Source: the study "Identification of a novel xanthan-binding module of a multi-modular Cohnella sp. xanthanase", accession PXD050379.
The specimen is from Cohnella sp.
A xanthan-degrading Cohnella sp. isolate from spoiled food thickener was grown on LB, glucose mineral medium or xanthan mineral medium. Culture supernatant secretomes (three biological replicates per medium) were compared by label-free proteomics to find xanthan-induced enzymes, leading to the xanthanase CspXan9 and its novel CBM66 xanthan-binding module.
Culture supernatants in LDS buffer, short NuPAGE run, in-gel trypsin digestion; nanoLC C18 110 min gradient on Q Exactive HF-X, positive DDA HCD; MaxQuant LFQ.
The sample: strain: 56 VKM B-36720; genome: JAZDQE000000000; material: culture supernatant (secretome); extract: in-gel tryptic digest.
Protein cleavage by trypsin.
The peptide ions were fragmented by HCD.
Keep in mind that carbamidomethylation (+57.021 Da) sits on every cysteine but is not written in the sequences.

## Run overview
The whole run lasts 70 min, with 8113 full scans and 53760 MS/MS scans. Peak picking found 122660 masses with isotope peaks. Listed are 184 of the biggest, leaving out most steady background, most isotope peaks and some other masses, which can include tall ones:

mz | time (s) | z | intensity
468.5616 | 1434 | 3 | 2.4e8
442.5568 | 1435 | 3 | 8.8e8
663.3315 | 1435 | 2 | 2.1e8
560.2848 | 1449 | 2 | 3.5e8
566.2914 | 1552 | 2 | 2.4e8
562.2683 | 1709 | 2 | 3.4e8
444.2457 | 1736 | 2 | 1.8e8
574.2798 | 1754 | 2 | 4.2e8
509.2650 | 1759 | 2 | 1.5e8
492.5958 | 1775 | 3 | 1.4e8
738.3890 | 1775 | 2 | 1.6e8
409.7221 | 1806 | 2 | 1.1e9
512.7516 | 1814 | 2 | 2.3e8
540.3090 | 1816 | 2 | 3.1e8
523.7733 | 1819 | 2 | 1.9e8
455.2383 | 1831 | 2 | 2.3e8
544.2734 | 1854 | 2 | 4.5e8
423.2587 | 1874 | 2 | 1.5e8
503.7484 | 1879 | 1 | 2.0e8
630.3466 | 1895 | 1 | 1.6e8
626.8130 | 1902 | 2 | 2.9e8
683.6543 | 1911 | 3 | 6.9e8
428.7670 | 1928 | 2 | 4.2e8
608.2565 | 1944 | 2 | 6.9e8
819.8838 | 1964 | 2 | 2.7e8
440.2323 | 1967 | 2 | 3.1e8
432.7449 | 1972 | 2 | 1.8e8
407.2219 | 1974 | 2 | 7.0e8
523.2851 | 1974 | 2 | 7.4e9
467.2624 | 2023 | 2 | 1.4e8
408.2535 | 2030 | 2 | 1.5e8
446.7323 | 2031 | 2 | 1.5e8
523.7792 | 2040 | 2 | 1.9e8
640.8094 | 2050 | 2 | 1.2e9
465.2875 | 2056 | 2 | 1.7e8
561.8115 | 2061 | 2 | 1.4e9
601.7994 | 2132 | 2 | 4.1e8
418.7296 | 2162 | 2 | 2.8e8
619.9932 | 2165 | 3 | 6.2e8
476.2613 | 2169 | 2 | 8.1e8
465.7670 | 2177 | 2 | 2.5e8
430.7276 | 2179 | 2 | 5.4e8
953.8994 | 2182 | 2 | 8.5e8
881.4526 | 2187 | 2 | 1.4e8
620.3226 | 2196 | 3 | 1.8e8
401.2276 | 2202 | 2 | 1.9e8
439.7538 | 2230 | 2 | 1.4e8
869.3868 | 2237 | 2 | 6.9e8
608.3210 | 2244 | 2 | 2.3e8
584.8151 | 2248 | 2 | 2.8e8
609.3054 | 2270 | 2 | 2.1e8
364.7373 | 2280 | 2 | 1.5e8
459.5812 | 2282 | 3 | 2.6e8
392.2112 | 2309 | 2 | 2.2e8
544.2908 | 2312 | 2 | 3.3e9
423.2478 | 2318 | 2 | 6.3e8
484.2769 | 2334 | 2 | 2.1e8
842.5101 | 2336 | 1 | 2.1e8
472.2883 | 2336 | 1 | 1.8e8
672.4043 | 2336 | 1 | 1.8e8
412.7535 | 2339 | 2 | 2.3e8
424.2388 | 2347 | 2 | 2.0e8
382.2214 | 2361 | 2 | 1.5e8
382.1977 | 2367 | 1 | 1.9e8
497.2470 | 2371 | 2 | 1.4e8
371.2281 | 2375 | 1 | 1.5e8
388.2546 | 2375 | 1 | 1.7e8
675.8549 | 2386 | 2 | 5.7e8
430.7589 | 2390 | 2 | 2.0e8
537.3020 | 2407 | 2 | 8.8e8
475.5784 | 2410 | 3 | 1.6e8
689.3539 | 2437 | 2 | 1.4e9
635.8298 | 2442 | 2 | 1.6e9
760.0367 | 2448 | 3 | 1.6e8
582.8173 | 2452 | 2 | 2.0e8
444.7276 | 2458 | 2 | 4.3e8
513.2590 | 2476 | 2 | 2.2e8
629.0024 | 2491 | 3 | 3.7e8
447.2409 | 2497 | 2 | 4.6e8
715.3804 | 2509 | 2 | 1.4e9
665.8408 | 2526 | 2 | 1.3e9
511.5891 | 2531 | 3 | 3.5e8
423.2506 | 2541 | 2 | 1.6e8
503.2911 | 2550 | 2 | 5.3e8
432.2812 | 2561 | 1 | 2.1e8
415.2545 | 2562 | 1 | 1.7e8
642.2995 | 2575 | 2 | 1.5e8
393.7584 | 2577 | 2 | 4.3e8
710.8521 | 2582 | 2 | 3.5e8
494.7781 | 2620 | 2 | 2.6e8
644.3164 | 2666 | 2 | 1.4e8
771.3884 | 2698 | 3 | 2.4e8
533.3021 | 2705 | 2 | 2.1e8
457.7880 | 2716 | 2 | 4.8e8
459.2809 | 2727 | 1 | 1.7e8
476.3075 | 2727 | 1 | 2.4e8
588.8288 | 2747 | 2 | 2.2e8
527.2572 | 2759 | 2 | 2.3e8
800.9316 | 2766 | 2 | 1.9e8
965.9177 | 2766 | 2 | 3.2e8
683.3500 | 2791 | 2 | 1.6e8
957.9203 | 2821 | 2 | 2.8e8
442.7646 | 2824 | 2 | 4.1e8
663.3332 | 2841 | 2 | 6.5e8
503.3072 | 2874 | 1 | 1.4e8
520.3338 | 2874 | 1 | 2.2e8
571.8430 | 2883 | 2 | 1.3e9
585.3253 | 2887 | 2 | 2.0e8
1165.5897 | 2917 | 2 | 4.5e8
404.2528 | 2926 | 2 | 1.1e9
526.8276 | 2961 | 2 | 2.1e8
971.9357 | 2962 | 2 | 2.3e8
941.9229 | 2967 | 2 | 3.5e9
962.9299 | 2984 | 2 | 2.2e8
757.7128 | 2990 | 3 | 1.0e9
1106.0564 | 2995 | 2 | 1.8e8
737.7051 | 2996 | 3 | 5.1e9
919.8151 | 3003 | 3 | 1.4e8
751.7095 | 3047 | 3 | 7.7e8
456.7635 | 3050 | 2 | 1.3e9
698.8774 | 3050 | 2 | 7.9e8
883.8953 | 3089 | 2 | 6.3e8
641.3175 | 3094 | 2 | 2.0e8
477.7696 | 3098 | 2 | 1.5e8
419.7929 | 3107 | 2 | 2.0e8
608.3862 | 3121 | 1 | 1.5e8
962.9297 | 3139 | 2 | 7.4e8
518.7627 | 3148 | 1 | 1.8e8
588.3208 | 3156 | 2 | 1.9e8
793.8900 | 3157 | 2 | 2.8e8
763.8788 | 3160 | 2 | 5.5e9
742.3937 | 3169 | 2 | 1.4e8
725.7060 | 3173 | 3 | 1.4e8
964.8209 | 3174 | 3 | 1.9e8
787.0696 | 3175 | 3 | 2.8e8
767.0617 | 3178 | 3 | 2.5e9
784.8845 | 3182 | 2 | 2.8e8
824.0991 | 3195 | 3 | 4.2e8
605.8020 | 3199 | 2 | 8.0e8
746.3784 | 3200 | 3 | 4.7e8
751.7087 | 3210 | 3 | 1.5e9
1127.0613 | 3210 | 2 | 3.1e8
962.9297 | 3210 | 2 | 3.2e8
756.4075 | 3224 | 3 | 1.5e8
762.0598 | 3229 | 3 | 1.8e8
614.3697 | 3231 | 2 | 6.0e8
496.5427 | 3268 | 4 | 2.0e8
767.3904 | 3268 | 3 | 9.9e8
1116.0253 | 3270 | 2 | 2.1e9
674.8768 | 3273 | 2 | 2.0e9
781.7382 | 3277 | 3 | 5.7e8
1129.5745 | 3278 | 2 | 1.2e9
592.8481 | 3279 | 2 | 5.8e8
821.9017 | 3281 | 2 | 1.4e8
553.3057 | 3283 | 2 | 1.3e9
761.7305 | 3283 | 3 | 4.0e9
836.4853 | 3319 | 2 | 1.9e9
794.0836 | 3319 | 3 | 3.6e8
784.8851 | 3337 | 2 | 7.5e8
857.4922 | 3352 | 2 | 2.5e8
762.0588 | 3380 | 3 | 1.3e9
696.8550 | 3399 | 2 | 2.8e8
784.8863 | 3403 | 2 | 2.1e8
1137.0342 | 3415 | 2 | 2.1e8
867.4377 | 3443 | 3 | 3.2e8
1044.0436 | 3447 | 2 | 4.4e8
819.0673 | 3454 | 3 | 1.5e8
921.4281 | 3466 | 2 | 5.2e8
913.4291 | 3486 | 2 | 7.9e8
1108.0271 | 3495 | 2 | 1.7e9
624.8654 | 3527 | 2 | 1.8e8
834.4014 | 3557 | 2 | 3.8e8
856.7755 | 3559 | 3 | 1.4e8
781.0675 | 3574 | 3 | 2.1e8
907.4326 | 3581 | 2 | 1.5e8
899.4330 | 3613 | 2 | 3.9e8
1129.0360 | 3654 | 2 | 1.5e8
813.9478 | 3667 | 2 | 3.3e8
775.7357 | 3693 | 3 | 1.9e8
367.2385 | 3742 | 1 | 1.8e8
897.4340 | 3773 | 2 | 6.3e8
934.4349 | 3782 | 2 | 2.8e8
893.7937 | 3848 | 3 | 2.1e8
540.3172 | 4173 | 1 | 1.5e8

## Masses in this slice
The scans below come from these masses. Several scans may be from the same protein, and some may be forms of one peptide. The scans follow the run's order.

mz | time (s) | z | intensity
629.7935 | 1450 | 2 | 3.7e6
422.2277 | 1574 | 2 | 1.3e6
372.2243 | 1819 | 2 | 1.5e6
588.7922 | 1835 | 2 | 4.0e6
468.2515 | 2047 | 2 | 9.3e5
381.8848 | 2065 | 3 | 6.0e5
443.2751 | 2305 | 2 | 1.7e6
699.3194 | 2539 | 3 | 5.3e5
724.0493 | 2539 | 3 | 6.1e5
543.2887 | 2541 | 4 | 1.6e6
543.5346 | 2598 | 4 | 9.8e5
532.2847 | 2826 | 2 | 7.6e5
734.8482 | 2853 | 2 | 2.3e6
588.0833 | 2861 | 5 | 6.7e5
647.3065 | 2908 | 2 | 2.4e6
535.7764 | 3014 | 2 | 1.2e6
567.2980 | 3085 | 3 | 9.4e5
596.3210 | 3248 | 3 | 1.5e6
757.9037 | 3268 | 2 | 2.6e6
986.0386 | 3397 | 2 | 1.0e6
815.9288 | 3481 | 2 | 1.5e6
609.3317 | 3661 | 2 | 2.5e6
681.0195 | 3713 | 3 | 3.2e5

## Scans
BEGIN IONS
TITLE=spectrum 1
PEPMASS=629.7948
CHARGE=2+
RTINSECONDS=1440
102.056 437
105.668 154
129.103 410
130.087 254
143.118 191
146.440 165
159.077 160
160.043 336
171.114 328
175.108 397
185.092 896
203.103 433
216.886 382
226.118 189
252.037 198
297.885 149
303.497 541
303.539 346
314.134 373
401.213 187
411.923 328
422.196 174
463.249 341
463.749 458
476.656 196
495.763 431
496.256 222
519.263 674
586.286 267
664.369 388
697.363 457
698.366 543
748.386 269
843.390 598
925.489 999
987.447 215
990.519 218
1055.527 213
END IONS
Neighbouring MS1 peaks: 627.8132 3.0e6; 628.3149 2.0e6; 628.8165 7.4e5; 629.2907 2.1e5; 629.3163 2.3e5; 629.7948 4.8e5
Ions assigned: no assignments
ID: no peptide assigned

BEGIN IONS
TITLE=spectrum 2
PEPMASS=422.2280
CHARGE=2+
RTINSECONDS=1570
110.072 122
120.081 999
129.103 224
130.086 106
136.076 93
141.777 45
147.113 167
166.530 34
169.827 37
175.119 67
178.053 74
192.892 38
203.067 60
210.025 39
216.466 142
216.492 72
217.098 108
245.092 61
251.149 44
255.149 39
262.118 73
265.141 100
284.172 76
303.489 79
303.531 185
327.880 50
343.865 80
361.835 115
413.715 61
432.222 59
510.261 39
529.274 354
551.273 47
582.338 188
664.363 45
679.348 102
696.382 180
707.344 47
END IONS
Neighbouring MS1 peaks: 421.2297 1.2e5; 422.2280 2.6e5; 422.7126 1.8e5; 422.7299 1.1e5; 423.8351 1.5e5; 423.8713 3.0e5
Ions assigned: 120.081 is immonium F | 129.103 is y1-H2O | 582.338 is y5 | 696.382 is y6 | 147.113 is y1 | 110.072 is immonium H | 130.086 is y1-NH3 | 679.348 is y6-NH3 | 284.172 is y2 | 262.118 is b2 | 413.715 is parent-NH3++ | 245.092 is b2-NH3 | 251.149 is internal LH
ID: FNANLHK
Certainty: 90%
Source protein: Peptide deformylase (def, A0A3D9KK50, Cohnella phaseoli)

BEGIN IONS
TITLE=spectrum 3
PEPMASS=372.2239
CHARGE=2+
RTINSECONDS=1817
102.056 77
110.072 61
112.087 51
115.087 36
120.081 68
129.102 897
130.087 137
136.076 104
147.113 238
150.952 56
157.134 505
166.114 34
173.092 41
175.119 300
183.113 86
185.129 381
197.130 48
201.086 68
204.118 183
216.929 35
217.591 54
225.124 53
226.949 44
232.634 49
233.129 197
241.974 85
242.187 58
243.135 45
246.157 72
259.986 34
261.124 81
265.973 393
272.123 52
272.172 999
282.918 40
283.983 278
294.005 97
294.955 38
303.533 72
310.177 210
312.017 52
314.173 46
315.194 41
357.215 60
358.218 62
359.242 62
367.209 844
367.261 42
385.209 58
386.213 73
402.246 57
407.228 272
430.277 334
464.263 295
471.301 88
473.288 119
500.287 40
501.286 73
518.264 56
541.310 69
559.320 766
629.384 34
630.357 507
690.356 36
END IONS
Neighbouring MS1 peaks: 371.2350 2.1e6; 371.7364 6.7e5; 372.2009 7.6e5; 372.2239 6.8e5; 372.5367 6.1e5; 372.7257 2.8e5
Ions assigned: 559.320 is y5 | 630.357 is y6 | 157.134 is a2 | 185.129 is b2 | 430.277 is y4 | 175.119 is y1 | 102.056 is immonium E | 246.157 is y2 | 541.310 is y5-H2O | 359.242 is y3 | 357.215 is a4 | 385.209 is b4 | 272.123 is internal AEA | 112.087 is immonium R-NH3 | 314.173 is b3
ID: LAEAIAR
Certainty: 95%
Source protein: Ribose-phosphate pyrophosphokinase (prs, A0ABT6TRF6, Cohnella hashimotonis)

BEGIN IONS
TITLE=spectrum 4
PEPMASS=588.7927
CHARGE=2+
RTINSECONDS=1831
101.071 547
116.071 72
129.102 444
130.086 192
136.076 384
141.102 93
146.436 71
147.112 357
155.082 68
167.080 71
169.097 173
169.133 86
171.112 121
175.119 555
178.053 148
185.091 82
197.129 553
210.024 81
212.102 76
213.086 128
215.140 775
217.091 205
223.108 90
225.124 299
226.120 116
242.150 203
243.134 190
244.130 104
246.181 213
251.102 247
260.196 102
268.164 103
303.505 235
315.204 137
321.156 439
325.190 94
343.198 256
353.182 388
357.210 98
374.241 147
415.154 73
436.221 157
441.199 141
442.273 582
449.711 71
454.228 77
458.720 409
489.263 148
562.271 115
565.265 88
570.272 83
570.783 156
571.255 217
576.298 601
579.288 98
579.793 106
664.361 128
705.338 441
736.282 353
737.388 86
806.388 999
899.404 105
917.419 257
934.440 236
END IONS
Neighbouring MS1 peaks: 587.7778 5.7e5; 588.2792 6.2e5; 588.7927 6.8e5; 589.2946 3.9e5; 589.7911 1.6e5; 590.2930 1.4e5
Ions assigned: 806.388 is y7 | 215.140 is a2 | 576.298 is y5 | 101.071 is immonium Q | 129.102 is y1-H2O | 705.338 is y6 | 458.720 is y8-H2O++ | 353.182 is b3-H2O | 147.112 is y1 | 225.124 is b2-H2O | 917.419 is y8-NH3 | 343.198 is a3 | 934.440 is y8 | 242.150 is internal LQ | 130.086 is y1-NH3 | 243.134 is b2 | 489.263 is y4 | 374.241 is y3 | 579.793 is parent-H2O++ | 260.196 is y2 | 357.210 is y3-NH3 | 454.228 is b4-H2O
ID: ELQTESDNLK
Certainty: 99%
Source protein: Serine--tRNA ligase (serS, A0ABT6TR63, Cohnella hashimotonis)

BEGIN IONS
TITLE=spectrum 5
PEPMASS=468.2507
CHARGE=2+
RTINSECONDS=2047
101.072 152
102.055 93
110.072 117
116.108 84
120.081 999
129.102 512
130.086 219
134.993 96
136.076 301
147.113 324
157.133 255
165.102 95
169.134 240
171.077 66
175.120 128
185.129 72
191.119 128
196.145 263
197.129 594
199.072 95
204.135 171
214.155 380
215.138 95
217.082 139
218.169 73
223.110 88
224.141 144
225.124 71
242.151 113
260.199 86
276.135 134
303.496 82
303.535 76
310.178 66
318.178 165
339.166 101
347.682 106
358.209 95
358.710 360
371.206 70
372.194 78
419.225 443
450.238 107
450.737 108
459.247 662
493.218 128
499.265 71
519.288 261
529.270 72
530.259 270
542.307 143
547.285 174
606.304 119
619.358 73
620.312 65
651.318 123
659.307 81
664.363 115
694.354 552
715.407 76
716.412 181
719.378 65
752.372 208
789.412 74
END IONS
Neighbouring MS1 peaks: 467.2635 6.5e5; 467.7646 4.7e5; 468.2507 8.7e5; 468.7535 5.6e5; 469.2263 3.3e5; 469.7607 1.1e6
Ions assigned: 120.081 is immonium F | 459.247 is parent-H2O++ | 694.354 is y6 | 129.102 is y1-H2O | 419.225 is y4 | 214.155 is a2 | 147.113 is y1 | 530.259 is y5-NH3 | 130.086 is y1-NH3 | 547.285 is y5 | 204.135 is y2 | 318.178 is y3 | 101.072 is a1 | 224.141 is b2-H2O | 276.135 is internal FQ | 242.151 is b2 | 347.682 is y6++ | 339.166 is y6-NH3++ | 372.194 is b3-NH3 | 529.270 is y5-H2O | 499.265 is b4-H2O | 225.124 is b2-NH3 | 371.206 is b3-H2O
ID: QLFQTNGK
Certainty: 98%
Source protein: Uncharacterized protein (KB449_34340, A0ABT6TTC0, Cohnella hashimotonis)

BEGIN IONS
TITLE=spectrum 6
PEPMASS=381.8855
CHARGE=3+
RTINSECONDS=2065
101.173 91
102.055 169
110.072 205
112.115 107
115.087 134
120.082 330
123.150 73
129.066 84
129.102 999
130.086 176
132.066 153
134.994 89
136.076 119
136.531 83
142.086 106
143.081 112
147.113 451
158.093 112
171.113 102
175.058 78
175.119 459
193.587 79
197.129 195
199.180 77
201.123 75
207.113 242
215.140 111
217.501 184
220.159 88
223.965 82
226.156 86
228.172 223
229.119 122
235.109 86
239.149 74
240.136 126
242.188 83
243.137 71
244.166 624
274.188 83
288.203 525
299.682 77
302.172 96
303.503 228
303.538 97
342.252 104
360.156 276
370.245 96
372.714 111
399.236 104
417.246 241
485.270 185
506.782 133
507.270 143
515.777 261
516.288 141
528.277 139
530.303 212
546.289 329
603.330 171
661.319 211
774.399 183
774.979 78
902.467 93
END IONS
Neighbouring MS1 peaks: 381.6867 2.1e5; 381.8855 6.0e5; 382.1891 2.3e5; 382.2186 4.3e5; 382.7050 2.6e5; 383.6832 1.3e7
Ions assigned: 288.203 is y2 | 175.119 is y1 | 546.289 is y4 | 515.777 is y8++ | 417.246 is y3 | 661.319 is y5 | 485.270 is b8++ | 774.399 is y6 | 102.055 is immonium E | 507.270 is y8-NH3++ | 528.277 is y4-H2O | 506.782 is y8-H2O++ | 158.093 is y1-NH3 | 342.252 is a3 | 399.236 is y3-H2O | 370.245 is b3 | 902.467 is y7 | 242.188 is b2 | 299.682 is b5++
ID: IKQIDEELR
Certainty: 99%
Source protein: Serine--tRNA ligase (serS, A0ABT6TR63, Cohnella hashimotonis)

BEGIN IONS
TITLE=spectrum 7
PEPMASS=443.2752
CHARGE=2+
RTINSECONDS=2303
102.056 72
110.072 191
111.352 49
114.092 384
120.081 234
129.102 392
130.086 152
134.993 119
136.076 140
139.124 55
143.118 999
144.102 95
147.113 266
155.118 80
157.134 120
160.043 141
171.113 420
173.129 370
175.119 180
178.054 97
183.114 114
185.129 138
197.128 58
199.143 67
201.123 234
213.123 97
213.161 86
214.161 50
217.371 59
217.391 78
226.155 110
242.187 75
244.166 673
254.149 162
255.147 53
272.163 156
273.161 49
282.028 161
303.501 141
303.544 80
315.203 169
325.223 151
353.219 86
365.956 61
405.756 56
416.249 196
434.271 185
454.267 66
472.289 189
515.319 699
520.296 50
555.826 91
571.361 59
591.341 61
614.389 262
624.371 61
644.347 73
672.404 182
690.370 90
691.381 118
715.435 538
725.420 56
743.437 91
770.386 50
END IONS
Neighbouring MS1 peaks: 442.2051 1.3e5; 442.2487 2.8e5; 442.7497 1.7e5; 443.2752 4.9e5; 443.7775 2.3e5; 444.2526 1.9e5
Ions assigned: 143.118 is a2 | 515.319 is y5 | 244.166 is y2 | 715.435 is y7 | 171.113 is b2 | 129.102 is y1-H2O | 173.129 is internal TV-CO | 147.113 is y1 | 614.389 is y6 | 201.123 is internal TV | 416.249 is y4 | 434.271 is parent-H2O++ | 315.203 is y3 | 254.149 is b3-H2O | 272.163 is b3 | 130.086 is y1-NH3 | 183.114 is internal TV-H2O | 226.155 is y2-H2O | 353.219 is b4-H2O | 199.143 is internal VV | 624.371 is b7-H2O | 405.756 is y8-H2O++
ID: GLTVVTAPK
Certainty: 99%
Source protein: Cytochrome c oxidase subunit 3 (DFP98_10458, A0A3D9KIK2, Cohnella phaseoli)

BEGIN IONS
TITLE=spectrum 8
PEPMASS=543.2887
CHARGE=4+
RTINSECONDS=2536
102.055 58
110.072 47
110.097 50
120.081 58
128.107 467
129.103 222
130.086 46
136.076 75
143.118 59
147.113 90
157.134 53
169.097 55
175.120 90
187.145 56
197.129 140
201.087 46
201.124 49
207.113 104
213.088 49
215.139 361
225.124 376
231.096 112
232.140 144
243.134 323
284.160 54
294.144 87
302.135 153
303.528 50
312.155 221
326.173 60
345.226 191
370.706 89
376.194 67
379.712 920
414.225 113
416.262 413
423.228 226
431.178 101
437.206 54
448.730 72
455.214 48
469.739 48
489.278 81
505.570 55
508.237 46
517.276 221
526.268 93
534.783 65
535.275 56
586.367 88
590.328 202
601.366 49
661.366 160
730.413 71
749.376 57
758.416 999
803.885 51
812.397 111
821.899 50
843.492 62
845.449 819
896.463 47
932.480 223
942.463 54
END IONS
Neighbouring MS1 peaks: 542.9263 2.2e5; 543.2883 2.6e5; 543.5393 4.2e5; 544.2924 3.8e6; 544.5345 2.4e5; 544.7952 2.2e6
Ions assigned: 416.262 is y4 | 345.226 is y3 | 232.140 is y2 | 414.225 is y9-NH3++ | 231.096 is b2 | 812.397 is b16-H2O++ | 175.120 is y1 | 586.367 is y6 | 136.076 is immonium Y | 730.413 is y8 | 102.055 is a1 | 749.376 is b14++ | 213.088 is b2-H2O | 110.072 is immonium H
ID: ETGAKPEYVHTLNGSGLALGR
Certainty: 90%
Source protein: Serine--tRNA ligase (serS, A0ABT6TR63, Cohnella hashimotonis)

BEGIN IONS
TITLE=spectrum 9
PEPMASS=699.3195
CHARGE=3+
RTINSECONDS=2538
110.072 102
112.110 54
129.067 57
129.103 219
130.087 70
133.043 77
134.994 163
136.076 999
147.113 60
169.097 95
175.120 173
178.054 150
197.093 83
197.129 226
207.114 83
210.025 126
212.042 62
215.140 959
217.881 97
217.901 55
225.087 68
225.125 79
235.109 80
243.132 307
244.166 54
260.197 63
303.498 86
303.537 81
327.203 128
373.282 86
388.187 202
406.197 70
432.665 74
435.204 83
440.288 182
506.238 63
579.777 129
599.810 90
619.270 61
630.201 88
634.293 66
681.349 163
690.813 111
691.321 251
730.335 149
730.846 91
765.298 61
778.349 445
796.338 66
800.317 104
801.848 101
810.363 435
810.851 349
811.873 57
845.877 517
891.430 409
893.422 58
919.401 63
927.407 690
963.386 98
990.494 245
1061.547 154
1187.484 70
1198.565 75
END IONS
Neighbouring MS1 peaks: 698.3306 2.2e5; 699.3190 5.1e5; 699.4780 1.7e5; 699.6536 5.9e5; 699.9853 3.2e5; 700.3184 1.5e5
Ions assigned: 136.076 is immonium Y | 215.140 is a2 | 927.407 is y16++ | 845.877 is y15++ | 778.349 is y7 | 810.363 is y14++ | 891.430 is y8 | 243.132 is b2 | 691.321 is y6 | 990.494 is y9 | 388.187 is b3-H2O | 175.120 is y1 | 1061.547 is y10 | 730.335 is y13++ | 110.072 is immonium H | 801.848 is y14-NH3++ | 599.810 is y11++ | 435.204 is y3 | 207.114 is internal YA-CO | 235.109 is internal YA | 225.125 is b2-H2O | 133.043 is immonium C(cam) | 406.197 is b3 | 1187.484 is b10-H2O | 634.293 is y5 | 506.238 is y4
ID: EIYACCTHAVLSGQAMER
Certainty: 99%
Source protein: Ribose-phosphate pyrophosphokinase (prs, A0ABT6TRF6, Cohnella hashimotonis)

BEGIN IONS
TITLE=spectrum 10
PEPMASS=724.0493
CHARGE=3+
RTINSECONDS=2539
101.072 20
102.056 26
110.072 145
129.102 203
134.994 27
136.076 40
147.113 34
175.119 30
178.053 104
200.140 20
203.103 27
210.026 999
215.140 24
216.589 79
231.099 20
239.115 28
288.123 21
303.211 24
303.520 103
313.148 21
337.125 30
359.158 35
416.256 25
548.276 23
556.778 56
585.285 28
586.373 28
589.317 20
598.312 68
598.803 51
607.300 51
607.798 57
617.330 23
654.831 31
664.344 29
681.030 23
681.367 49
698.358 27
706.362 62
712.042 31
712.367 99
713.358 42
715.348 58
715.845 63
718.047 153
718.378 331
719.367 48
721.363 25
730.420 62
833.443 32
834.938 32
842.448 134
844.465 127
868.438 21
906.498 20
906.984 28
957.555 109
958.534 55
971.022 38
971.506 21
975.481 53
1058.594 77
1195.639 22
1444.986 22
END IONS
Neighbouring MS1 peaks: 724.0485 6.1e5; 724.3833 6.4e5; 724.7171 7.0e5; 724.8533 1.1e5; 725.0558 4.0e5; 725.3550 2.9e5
Same neutral mass as scan 8, in a different charge state and at about the same time. Recurring here: scan 8's b2, y1, y4, y6 and y8.
Ions assigned: 718.378 is parent-NH3+++ | 718.047 is parent-H2O+++ | 110.072 is immonium H | 842.448 is y16++ | 844.465 is y9 | 957.555 is y10 | 1058.594 is y11 | 730.420 is y8 | 607.798 is b11++ iso1 | 556.778 is b10++ | 975.481 is b9 | 607.300 is b11++ | 713.358 is b7 | 136.076 is immonium Y | 359.158 is b4 | 833.443 is y16-H2O++ | 654.831 is b12-H2O++ | 175.119 is y1 | 586.373 is y6 | 203.103 is a2 | 102.056 is a1 | 416.256 is y4 | 1195.639 is y12 | 288.123 is b3 | 231.099 is b2 | 589.317 is y12-H2O++ | 906.498 is y17++
ID: ETGAKPEYVHTLNGSGLALGR
Certainty: 99%
Source protein: Serine--tRNA ligase (serS, A0ABT6TR63, Cohnella hashimotonis)

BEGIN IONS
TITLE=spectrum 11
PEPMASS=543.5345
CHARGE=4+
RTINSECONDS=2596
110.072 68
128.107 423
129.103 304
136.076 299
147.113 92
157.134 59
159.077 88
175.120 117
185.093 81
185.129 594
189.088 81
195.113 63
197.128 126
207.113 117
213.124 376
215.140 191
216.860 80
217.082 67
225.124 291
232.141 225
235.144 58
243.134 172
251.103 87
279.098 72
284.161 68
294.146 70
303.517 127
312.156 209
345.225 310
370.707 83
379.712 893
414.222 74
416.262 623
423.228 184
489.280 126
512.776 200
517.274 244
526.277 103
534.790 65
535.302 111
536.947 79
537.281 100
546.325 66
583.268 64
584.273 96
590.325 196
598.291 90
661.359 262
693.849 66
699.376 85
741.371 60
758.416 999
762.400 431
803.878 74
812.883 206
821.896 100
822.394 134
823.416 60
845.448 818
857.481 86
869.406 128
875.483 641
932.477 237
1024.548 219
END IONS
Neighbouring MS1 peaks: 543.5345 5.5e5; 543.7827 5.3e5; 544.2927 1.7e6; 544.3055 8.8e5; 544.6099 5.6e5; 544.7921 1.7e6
Relative to scan 10, the neutral mass is about 0.98 Da heavier. Shared peaks include that scan's y1 and y4. Moved by the same mass: that scan's y9 to 845.448.
Ions assigned: 845.448 is y9 | 416.262 is y4 | 345.225 is y3 | 136.076 is immonium Y | 232.141 is y2 | 812.883 is b16-H2O++ | 423.228 is y9++ | 822.394 is b16++ iso1 | 175.120 is y1 | 821.896 is b16++ | 598.291 is b11-H2O++ | 414.222 is y9-H2O++ | 110.072 is immonium H
ID: ETGAKPEYVHTLN[Deamidated]GSGLALGR
Certainty: 80%
Source protein: Serine--tRNA ligase (serS, A0ABT6TR63, Cohnella hashimotonis), if the peptide is right

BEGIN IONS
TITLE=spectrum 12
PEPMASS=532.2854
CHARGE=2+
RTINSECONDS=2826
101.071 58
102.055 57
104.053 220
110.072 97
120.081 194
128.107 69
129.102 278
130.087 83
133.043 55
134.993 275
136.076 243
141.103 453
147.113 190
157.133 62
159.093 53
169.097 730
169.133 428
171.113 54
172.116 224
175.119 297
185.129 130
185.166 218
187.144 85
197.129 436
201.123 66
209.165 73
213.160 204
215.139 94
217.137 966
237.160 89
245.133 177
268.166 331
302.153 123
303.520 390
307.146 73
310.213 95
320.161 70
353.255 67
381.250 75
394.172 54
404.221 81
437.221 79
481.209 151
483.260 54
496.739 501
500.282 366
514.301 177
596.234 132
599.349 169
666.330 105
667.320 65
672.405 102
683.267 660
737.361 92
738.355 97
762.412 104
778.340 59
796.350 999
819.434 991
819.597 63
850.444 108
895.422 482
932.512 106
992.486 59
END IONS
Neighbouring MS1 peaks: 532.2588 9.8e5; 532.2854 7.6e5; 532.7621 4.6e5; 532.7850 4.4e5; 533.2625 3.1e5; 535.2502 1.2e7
Ions assigned: 819.434 is y7 | 217.137 is a2 | 500.282 is y4 | 175.119 is y1 | 136.076 is immonium Y | 104.053 is immonium M | 245.133 is b2 | 599.349 is y5 | 302.153 is b3 | 932.512 is y8 | 762.412 is y6 | 310.213 is internal VPI | 320.161 is internal GYV | 483.260 is y4-NH3
ID: MIGYVPIDR
Certainty: 99%
Source protein: Signal peptidase I (lepB, A0ABT6TK68, Cohnella hashimotonis)

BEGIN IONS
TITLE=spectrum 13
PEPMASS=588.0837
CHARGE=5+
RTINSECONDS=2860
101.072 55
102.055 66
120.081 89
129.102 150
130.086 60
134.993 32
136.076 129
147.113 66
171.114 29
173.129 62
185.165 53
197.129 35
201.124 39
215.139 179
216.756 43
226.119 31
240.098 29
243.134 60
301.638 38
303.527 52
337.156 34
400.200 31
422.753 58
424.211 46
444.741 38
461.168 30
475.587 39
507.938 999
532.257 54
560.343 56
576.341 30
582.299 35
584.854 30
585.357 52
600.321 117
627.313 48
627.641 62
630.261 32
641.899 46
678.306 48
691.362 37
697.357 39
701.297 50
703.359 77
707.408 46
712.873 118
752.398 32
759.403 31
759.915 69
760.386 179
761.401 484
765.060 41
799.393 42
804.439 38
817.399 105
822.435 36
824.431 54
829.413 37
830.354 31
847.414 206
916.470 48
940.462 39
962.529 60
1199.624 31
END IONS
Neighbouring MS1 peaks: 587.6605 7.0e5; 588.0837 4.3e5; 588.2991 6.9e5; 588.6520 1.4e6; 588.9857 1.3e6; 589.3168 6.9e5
Ions assigned: 129.102 is y1-H2O | 136.076 is immonium Y | 120.081 is immonium F | 102.055 is immonium E | 147.113 is y1 | 130.086 is y1-NH3 | 560.343 is y5 | 101.072 is immonium Q | 701.297 is b6 | 627.313 is y17+++ | 707.408 is y6 | 940.462 is y17++ | 804.439 is y7-H2O | 822.435 is y7 | 630.261 is b5 | 830.354 is b7
ID: TNHNYAEQVGDTVHVYTANDFGDLKK
Certainty: 90%
Source protein: Uncharacterized protein (KB449_34340, A0ABT6TTC0, Cohnella hashimotonis)
Another precursor seems to contribute: GFHFIGTGVSGGEEGALK, charge 3, m/z 588.30; its peaks: 703.359 is y7 | 760.386 is y8 | 817.399 is b8 | 847.414 is y9 | 916.470 is b9

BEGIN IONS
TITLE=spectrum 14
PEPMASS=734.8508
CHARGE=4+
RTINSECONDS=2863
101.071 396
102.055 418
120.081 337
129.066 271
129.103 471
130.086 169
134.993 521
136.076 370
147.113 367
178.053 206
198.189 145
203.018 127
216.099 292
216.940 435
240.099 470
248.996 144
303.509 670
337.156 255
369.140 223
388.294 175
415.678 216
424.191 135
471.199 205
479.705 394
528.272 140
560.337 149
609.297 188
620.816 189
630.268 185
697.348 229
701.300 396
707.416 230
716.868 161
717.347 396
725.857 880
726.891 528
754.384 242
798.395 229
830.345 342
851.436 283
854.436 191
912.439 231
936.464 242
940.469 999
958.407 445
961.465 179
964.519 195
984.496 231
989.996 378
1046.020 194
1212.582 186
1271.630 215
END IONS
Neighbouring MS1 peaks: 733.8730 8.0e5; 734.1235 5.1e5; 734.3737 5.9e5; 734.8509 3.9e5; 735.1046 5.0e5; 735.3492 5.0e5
Same neutral mass as scan 13, at another charge and at about the same time. The peaks in common include scan 13's b5, b6, b7, y1, y5, y6 and y17++.
Ions assigned: 940.469 is y17++ | 129.103 is y1-H2O | 958.407 is b8 | 102.055 is immonium E | 701.300 is b6 | 101.071 is immonium Q | 479.705 is b8++ | 989.996 is y18++ | 136.076 is immonium Y | 147.113 is y1 | 830.345 is b7 | 120.081 is immonium F | 216.099 is b2 | 936.464 is y8 | 754.384 is y13++ | 707.416 is y6 | 415.678 is b7++ | 1271.630 is y11 | 471.199 is b8-NH3++ | 854.436 is y15++ | 630.268 is b5 | 388.294 is y3 | 130.086 is y1-NH3 | 560.337 is y5
ID: TNHNYAEQVGDTVHVYTANDFGDLKK
Certainty: 99%
Source protein: Uncharacterized protein (KB449_34340, A0ABT6TTC0, Cohnella hashimotonis)

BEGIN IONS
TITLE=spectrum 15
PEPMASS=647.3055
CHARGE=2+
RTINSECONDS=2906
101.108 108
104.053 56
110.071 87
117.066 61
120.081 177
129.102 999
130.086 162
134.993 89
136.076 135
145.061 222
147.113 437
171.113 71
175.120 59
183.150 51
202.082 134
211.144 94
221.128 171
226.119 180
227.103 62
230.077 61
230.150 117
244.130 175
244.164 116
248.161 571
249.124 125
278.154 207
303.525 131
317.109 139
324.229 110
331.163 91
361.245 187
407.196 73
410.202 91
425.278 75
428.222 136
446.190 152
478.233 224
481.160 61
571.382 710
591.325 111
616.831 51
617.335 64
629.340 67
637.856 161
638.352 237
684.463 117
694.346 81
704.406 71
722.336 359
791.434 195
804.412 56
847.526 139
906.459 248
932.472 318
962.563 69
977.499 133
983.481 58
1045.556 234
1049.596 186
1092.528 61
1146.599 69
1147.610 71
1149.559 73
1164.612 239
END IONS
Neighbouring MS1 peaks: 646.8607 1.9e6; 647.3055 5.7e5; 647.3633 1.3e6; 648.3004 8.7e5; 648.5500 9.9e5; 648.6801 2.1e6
Ions assigned: 129.102 is y1-H2O | 147.113 is y1 | 906.459 is y8 | 145.061 is b2 | 791.434 is y7 | 130.086 is y1-NH3 | 317.109 is b4 | 202.082 is b3 | 977.499 is y9 | 230.150 is y2-CH4SO | 101.108 is immonium K | 1092.528 is y10 | 117.066 is a2 | 104.053 is immonium M
ID: SGGDADGLIAE[Methyl]M[Oxidation]K
Certainty: 80%
Source protein: Serine--tRNA ligase (serS, A0ABT6TR63, Cohnella hashimotonis), if the peptide is right

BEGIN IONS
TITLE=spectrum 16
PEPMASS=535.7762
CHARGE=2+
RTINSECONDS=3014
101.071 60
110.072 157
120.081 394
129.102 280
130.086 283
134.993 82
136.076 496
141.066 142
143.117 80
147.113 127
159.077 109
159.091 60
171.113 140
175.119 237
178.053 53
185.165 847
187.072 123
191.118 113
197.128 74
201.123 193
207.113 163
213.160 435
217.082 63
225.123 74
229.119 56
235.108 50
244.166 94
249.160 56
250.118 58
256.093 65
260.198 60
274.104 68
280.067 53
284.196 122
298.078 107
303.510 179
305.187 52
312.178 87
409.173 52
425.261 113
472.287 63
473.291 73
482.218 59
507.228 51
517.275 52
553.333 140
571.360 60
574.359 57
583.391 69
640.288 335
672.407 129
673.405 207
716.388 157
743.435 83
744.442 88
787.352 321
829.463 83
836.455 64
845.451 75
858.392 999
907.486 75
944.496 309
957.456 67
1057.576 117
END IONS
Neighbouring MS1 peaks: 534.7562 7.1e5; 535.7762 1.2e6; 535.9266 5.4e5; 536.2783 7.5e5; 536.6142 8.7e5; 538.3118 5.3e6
Ions assigned: 858.392 is y7 | 185.165 is a2 | 213.160 is b2 | 120.081 is immonium F | 640.288 is y5 | 787.352 is y6 | 175.119 is y1 | 284.196 is b3 | 957.456 is y8 | 482.218 is y3
ID: LVAFSACFR
Certainty: 99%
Source protein: Serine--tRNA ligase (serS, A0ABT6TR63, Cohnella hashimotonis)
Another precursor seems to contribute: LGTDYIDLYQIHR, charge 3, m/z 536.28; its peaks: 171.113 is b2 | 312.178 is y2 | 425.261 is y3 | 716.388 is y5 | 829.463 is y6 | 944.496 is y7 | 1057.576 is y8

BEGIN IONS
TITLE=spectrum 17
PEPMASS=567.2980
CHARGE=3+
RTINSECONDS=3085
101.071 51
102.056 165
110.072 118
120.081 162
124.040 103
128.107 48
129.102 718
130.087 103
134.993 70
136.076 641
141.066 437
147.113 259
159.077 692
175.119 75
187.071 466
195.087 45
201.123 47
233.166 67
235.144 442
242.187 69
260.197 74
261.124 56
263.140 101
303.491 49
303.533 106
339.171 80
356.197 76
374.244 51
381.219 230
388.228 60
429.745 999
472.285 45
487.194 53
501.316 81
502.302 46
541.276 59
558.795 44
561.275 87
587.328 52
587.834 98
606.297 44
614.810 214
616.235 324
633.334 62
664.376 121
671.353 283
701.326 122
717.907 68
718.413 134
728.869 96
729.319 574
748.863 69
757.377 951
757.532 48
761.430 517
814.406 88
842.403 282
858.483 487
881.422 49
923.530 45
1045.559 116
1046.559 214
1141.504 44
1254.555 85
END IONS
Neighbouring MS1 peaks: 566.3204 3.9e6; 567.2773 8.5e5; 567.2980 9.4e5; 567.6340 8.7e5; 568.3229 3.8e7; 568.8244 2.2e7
Ions assigned: 429.745 is y7++ | 136.076 is immonium Y | 729.319 is b6 | 761.430 is y6 | 858.483 is y7 | 616.235 is b5 | 842.403 is b7 | 381.219 is y6++ | 102.056 is immonium E | 701.326 is a6 | 664.376 is y5 | 110.072 is immonium H | 814.406 is a7 | 501.316 is y4 | 175.119 is y1 | 388.228 is y3 | 487.194 is b4 | 195.087 is b2
ID: HGYEEILPPYIVNR
Certainty: 99%
Source protein: Serine--tRNA ligase (serS, A0ABT6TR63, Cohnella hashimotonis)

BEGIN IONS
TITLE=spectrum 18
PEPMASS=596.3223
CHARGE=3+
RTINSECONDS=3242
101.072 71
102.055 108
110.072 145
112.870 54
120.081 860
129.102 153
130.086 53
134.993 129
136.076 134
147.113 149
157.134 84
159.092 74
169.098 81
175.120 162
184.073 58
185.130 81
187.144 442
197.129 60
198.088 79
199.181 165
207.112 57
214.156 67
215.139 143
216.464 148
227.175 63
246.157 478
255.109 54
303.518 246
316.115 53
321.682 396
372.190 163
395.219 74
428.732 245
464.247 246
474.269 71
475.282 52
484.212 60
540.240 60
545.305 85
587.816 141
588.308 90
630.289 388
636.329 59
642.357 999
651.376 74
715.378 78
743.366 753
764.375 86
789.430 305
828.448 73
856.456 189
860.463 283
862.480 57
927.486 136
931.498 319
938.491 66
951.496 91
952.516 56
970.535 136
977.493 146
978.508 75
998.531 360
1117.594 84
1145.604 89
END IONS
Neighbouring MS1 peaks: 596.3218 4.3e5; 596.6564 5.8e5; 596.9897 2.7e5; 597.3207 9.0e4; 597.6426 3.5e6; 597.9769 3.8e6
Ions assigned: 642.357 is y6 | 120.081 is immonium F | 743.366 is b7 | 246.157 is y2 | 321.682 is y6++ | 630.289 is b6 | 998.531 is b10 | 931.498 is y9 | 789.430 is y7 | 860.463 is y8 | 464.247 is b9++ | 428.732 is b8++ | 856.456 is b8 | 199.181 is internal LI-CO | 372.190 is b7++ | 175.120 is y1 | 970.535 is a10 | 927.486 is b9 | 102.055 is immonium E | 1145.604 is b11 | 545.305 is y5 | 157.134 is internal IA-CO | 185.130 is internal IA | 169.098 is internal PA | 715.378 is a7 | 395.219 is y7++ | 474.269 is y4 | 227.175 is internal LI | 484.212 is b5-NH3
ID: RGASEELIAAFPAIDAR
Certainty: 99%
Source protein: Serine--tRNA ligase (serS, A0ABT6TR63, Cohnella hashimotonis)

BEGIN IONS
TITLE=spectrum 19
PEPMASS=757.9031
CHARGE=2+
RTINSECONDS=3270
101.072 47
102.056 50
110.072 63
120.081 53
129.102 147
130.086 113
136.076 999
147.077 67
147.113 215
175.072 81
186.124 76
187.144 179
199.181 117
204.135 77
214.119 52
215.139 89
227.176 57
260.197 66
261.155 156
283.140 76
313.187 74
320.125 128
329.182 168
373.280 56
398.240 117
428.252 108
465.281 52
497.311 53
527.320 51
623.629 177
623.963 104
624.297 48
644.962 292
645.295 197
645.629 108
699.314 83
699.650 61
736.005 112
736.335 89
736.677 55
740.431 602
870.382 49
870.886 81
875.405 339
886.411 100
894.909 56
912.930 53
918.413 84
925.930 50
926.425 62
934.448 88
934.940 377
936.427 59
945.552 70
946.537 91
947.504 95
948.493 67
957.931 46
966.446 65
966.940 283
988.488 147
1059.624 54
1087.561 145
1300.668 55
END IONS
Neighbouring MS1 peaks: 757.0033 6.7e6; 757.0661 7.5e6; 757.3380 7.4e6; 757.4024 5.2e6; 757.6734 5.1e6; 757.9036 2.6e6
Ions assigned: 136.076 is immonium Y | 875.405 is y7 | 187.144 is a2 | 329.182 is b3 | 988.488 is y8 | 1087.561 is y9 | 428.252 is b4 | 215.139 is b2 | 313.187 is internal NVV | 1300.668 is y11 | 527.320 is b5
ID: TINVVIPYYGYGR
Certainty: 90%
Source protein: Ribose-phosphate pyrophosphokinase (prs, A0ABT6TRF6, Cohnella hashimotonis)

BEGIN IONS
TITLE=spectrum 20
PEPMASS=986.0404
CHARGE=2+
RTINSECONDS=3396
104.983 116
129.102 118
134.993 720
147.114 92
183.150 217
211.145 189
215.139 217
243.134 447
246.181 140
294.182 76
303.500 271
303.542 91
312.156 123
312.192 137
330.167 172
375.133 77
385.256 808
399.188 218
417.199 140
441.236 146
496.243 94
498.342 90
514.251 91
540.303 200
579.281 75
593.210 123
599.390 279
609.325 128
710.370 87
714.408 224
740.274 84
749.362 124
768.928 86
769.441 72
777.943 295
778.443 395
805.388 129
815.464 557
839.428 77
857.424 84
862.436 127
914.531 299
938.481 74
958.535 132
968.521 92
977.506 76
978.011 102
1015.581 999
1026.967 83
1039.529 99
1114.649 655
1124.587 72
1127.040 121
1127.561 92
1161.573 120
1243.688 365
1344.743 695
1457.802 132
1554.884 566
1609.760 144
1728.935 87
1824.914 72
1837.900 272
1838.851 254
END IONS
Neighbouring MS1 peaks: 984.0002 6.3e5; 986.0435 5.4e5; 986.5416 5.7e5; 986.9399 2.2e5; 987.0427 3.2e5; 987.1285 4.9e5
Ions assigned: no assignments
ID: unidentified

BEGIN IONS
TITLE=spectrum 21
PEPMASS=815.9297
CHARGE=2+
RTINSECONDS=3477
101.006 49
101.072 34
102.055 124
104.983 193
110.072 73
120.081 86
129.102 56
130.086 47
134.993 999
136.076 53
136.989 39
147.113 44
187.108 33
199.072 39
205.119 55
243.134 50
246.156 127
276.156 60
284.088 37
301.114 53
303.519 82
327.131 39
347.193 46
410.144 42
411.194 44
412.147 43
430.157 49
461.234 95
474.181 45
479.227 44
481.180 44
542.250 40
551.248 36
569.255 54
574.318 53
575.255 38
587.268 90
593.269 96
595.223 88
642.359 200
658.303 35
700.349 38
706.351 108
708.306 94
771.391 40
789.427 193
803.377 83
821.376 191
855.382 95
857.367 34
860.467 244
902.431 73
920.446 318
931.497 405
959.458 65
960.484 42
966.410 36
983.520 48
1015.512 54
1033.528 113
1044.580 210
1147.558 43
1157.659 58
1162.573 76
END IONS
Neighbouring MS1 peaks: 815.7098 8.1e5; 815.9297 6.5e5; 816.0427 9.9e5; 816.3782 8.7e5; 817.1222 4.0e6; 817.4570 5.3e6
Relative to scan 18, this peptide measures about 156.10 Da lighter. The peaks in common include scan 18's y2, y6, y7, y8 and y9. Shifted by that mass: scan 18's b6 to 474.181 (b5 here), b7 to 587.268 (b6 here), b8 to 700.349 (b7 here), b9 to 771.391 (b8 here).
Ions assigned: 931.497 is y9 | 860.467 is y8 | 1044.580 is y10 | 642.359 is y6 | 789.427 is y7 | 246.156 is y2 | 102.055 is immonium E | 587.268 is b6 | 120.081 is immonium F | 1157.659 is y11 | 569.255 is b6-H2O | 474.181 is b5 | 771.391 is b8 | 327.131 is b4-H2O | 700.349 is b7 | 101.072 is a2
ID: GASEELIAAFPAIDAR
Certainty: 90%
Source protein: Serine--tRNA ligase (serS, A0ABT6TR63, Cohnella hashimotonis)

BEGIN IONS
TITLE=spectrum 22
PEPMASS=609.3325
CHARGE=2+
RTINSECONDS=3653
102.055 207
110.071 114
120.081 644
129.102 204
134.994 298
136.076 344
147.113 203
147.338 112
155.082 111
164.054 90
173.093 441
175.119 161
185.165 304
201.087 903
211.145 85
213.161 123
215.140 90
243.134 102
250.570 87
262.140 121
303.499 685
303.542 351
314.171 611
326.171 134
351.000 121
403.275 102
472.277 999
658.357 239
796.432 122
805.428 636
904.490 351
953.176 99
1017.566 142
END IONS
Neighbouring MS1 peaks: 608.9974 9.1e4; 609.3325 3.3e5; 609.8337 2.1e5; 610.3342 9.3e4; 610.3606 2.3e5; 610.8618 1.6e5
Ions assigned: 472.277 is y4 | 201.087 is b2 | 120.081 is immonium F | 805.428 is y6 | 314.171 is b3 | 173.093 is a2 | 904.490 is y7 | 185.165 is internal LV-CO | 658.357 is y5 | 102.055 is immonium E | 129.102 is y1-H2O | 147.113 is y1 | 326.171 is internal PLD | 213.161 is internal LV | 262.140 is y2 | 243.134 is internal EL | 215.140 is internal EL-CO | 211.145 is internal PL
ID: AELVFWPLDK
Certainty: 99%
Source protein: Signal peptidase I (lepB, A0ABT6TK68, Cohnella hashimotonis)

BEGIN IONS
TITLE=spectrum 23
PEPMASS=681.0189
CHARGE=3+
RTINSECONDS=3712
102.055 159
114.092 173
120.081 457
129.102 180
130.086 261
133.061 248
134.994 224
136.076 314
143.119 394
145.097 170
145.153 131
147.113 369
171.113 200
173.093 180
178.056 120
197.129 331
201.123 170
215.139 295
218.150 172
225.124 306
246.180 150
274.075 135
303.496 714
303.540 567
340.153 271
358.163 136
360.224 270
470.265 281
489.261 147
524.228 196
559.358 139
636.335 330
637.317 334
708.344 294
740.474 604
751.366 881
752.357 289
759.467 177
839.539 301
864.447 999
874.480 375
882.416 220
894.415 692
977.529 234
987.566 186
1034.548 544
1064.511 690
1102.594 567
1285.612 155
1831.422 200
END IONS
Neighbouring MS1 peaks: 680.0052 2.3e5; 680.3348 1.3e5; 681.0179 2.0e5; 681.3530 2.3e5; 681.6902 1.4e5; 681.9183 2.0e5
Ions assigned: 864.447 is y8 | 751.366 is y7 | 894.415 is b8 | 1064.511 is b10 | 1034.548 is y10 | 120.081 is immonium F | 143.119 is internal GL-CO | 147.113 is y1 | 637.317 is b5 | 636.335 is y6 | 708.344 is b6 | 360.224 is y4 | 130.086 is y1-NH3 | 977.529 is y9 | 171.113 is internal GL | 524.228 is b4 | 129.102 is y1-H2O | 218.150 is y2 | 145.097 is y3++ | 201.123 is y2-NH3 | 102.055 is immonium E | 489.261 is y5
ID: AHWEIAEGLGILDFEAAAK
Certainty: 99%
Source protein: Serine--tRNA ligase (serS, A0ABT6TR63, Cohnella hashimotonis)

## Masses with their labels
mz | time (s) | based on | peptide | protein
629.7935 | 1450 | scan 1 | unassigned | -
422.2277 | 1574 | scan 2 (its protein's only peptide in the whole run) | FNANLHK | def (rests on one peptide)
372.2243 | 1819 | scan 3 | LAEAIAR | prs
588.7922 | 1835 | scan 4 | ELQTESDNLK | serS
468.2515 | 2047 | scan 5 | QLFQTNGK | Uncharacterized protein (A0ABT6TTC0)
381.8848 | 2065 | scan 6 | IKQIDEELR | serS
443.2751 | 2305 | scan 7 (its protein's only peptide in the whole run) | GLTVVTAPK | Cytochrome c oxidase subunit 3 (A0A3D9KIK2) (rests on one peptide)
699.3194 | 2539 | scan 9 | EIYACCTHAVLSGQAMER | prs
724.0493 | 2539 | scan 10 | ETGAKPEYVHTLNGSGLALGR | serS
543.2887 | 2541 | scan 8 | ETGAKPEYVHTLNGSGLALGR | serS
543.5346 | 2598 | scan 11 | ETGAKPEYVHTLN[Deamidated]GSGLALGR (uncertain) | serS, if the peptide is right
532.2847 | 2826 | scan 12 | MIGYVPIDR | lepB
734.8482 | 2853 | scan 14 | TNHNYAEQVGDTVHVYTANDFGDLKK | Uncharacterized protein (A0ABT6TTC0)
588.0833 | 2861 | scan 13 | TNHNYAEQVGDTVHVYTANDFGDLKK | Uncharacterized protein (A0ABT6TTC0)
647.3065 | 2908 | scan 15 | SGGDADGLIAE[Methyl]M[Oxidation]K (uncertain) | serS, if the peptide is right
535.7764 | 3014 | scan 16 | LVAFSACFR | serS
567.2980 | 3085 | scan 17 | HGYEEILPPYIVNR | serS
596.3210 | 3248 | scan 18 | RGASEELIAAFPAIDAR | serS
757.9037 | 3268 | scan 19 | TINVVIPYYGYGR | prs
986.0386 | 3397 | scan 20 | unassigned | -
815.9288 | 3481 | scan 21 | GASEELIAAFPAIDAR | serS
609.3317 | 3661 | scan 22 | AELVFWPLDK | lepB
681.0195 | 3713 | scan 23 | AHWEIAEGLGILDFEAAAK | serS

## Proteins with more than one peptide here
- Scans 3, 9 and 19: 3 peptides of Ribose-phosphate pyrophosphokinase (prs, A0ABT6TRF6, Cohnella hashimotonis). These scans cover residues 19-25, 88-100 and 245-262 of its 318 residues.
- Scans 4, 6, 8, 10, 16, 17, 18, 21 and 23: 8 peptides of Serine--tRNA ligase (serS, A0ABT6TR63, Cohnella hashimotonis). These scans cover residues 21-37, 40-49, 83-91, 139-157, 189-202, 254-262 and 371-391 of its 428 residues. Scans 11 and 15 may belong here too.
- Scans 5, 13 and 14: 2 peptides of Uncharacterized protein (KB449_34340, A0ABT6TTC0, Cohnella hashimotonis). These scans cover residues 58-65 and 135-160 of its 211 residues.
- Scans 12 and 22: 2 peptides of Signal peptidase I (lepB, A0ABT6TK68, Cohnella hashimotonis). These scans cover residues 215-223 and 228-237 of its 245 residues.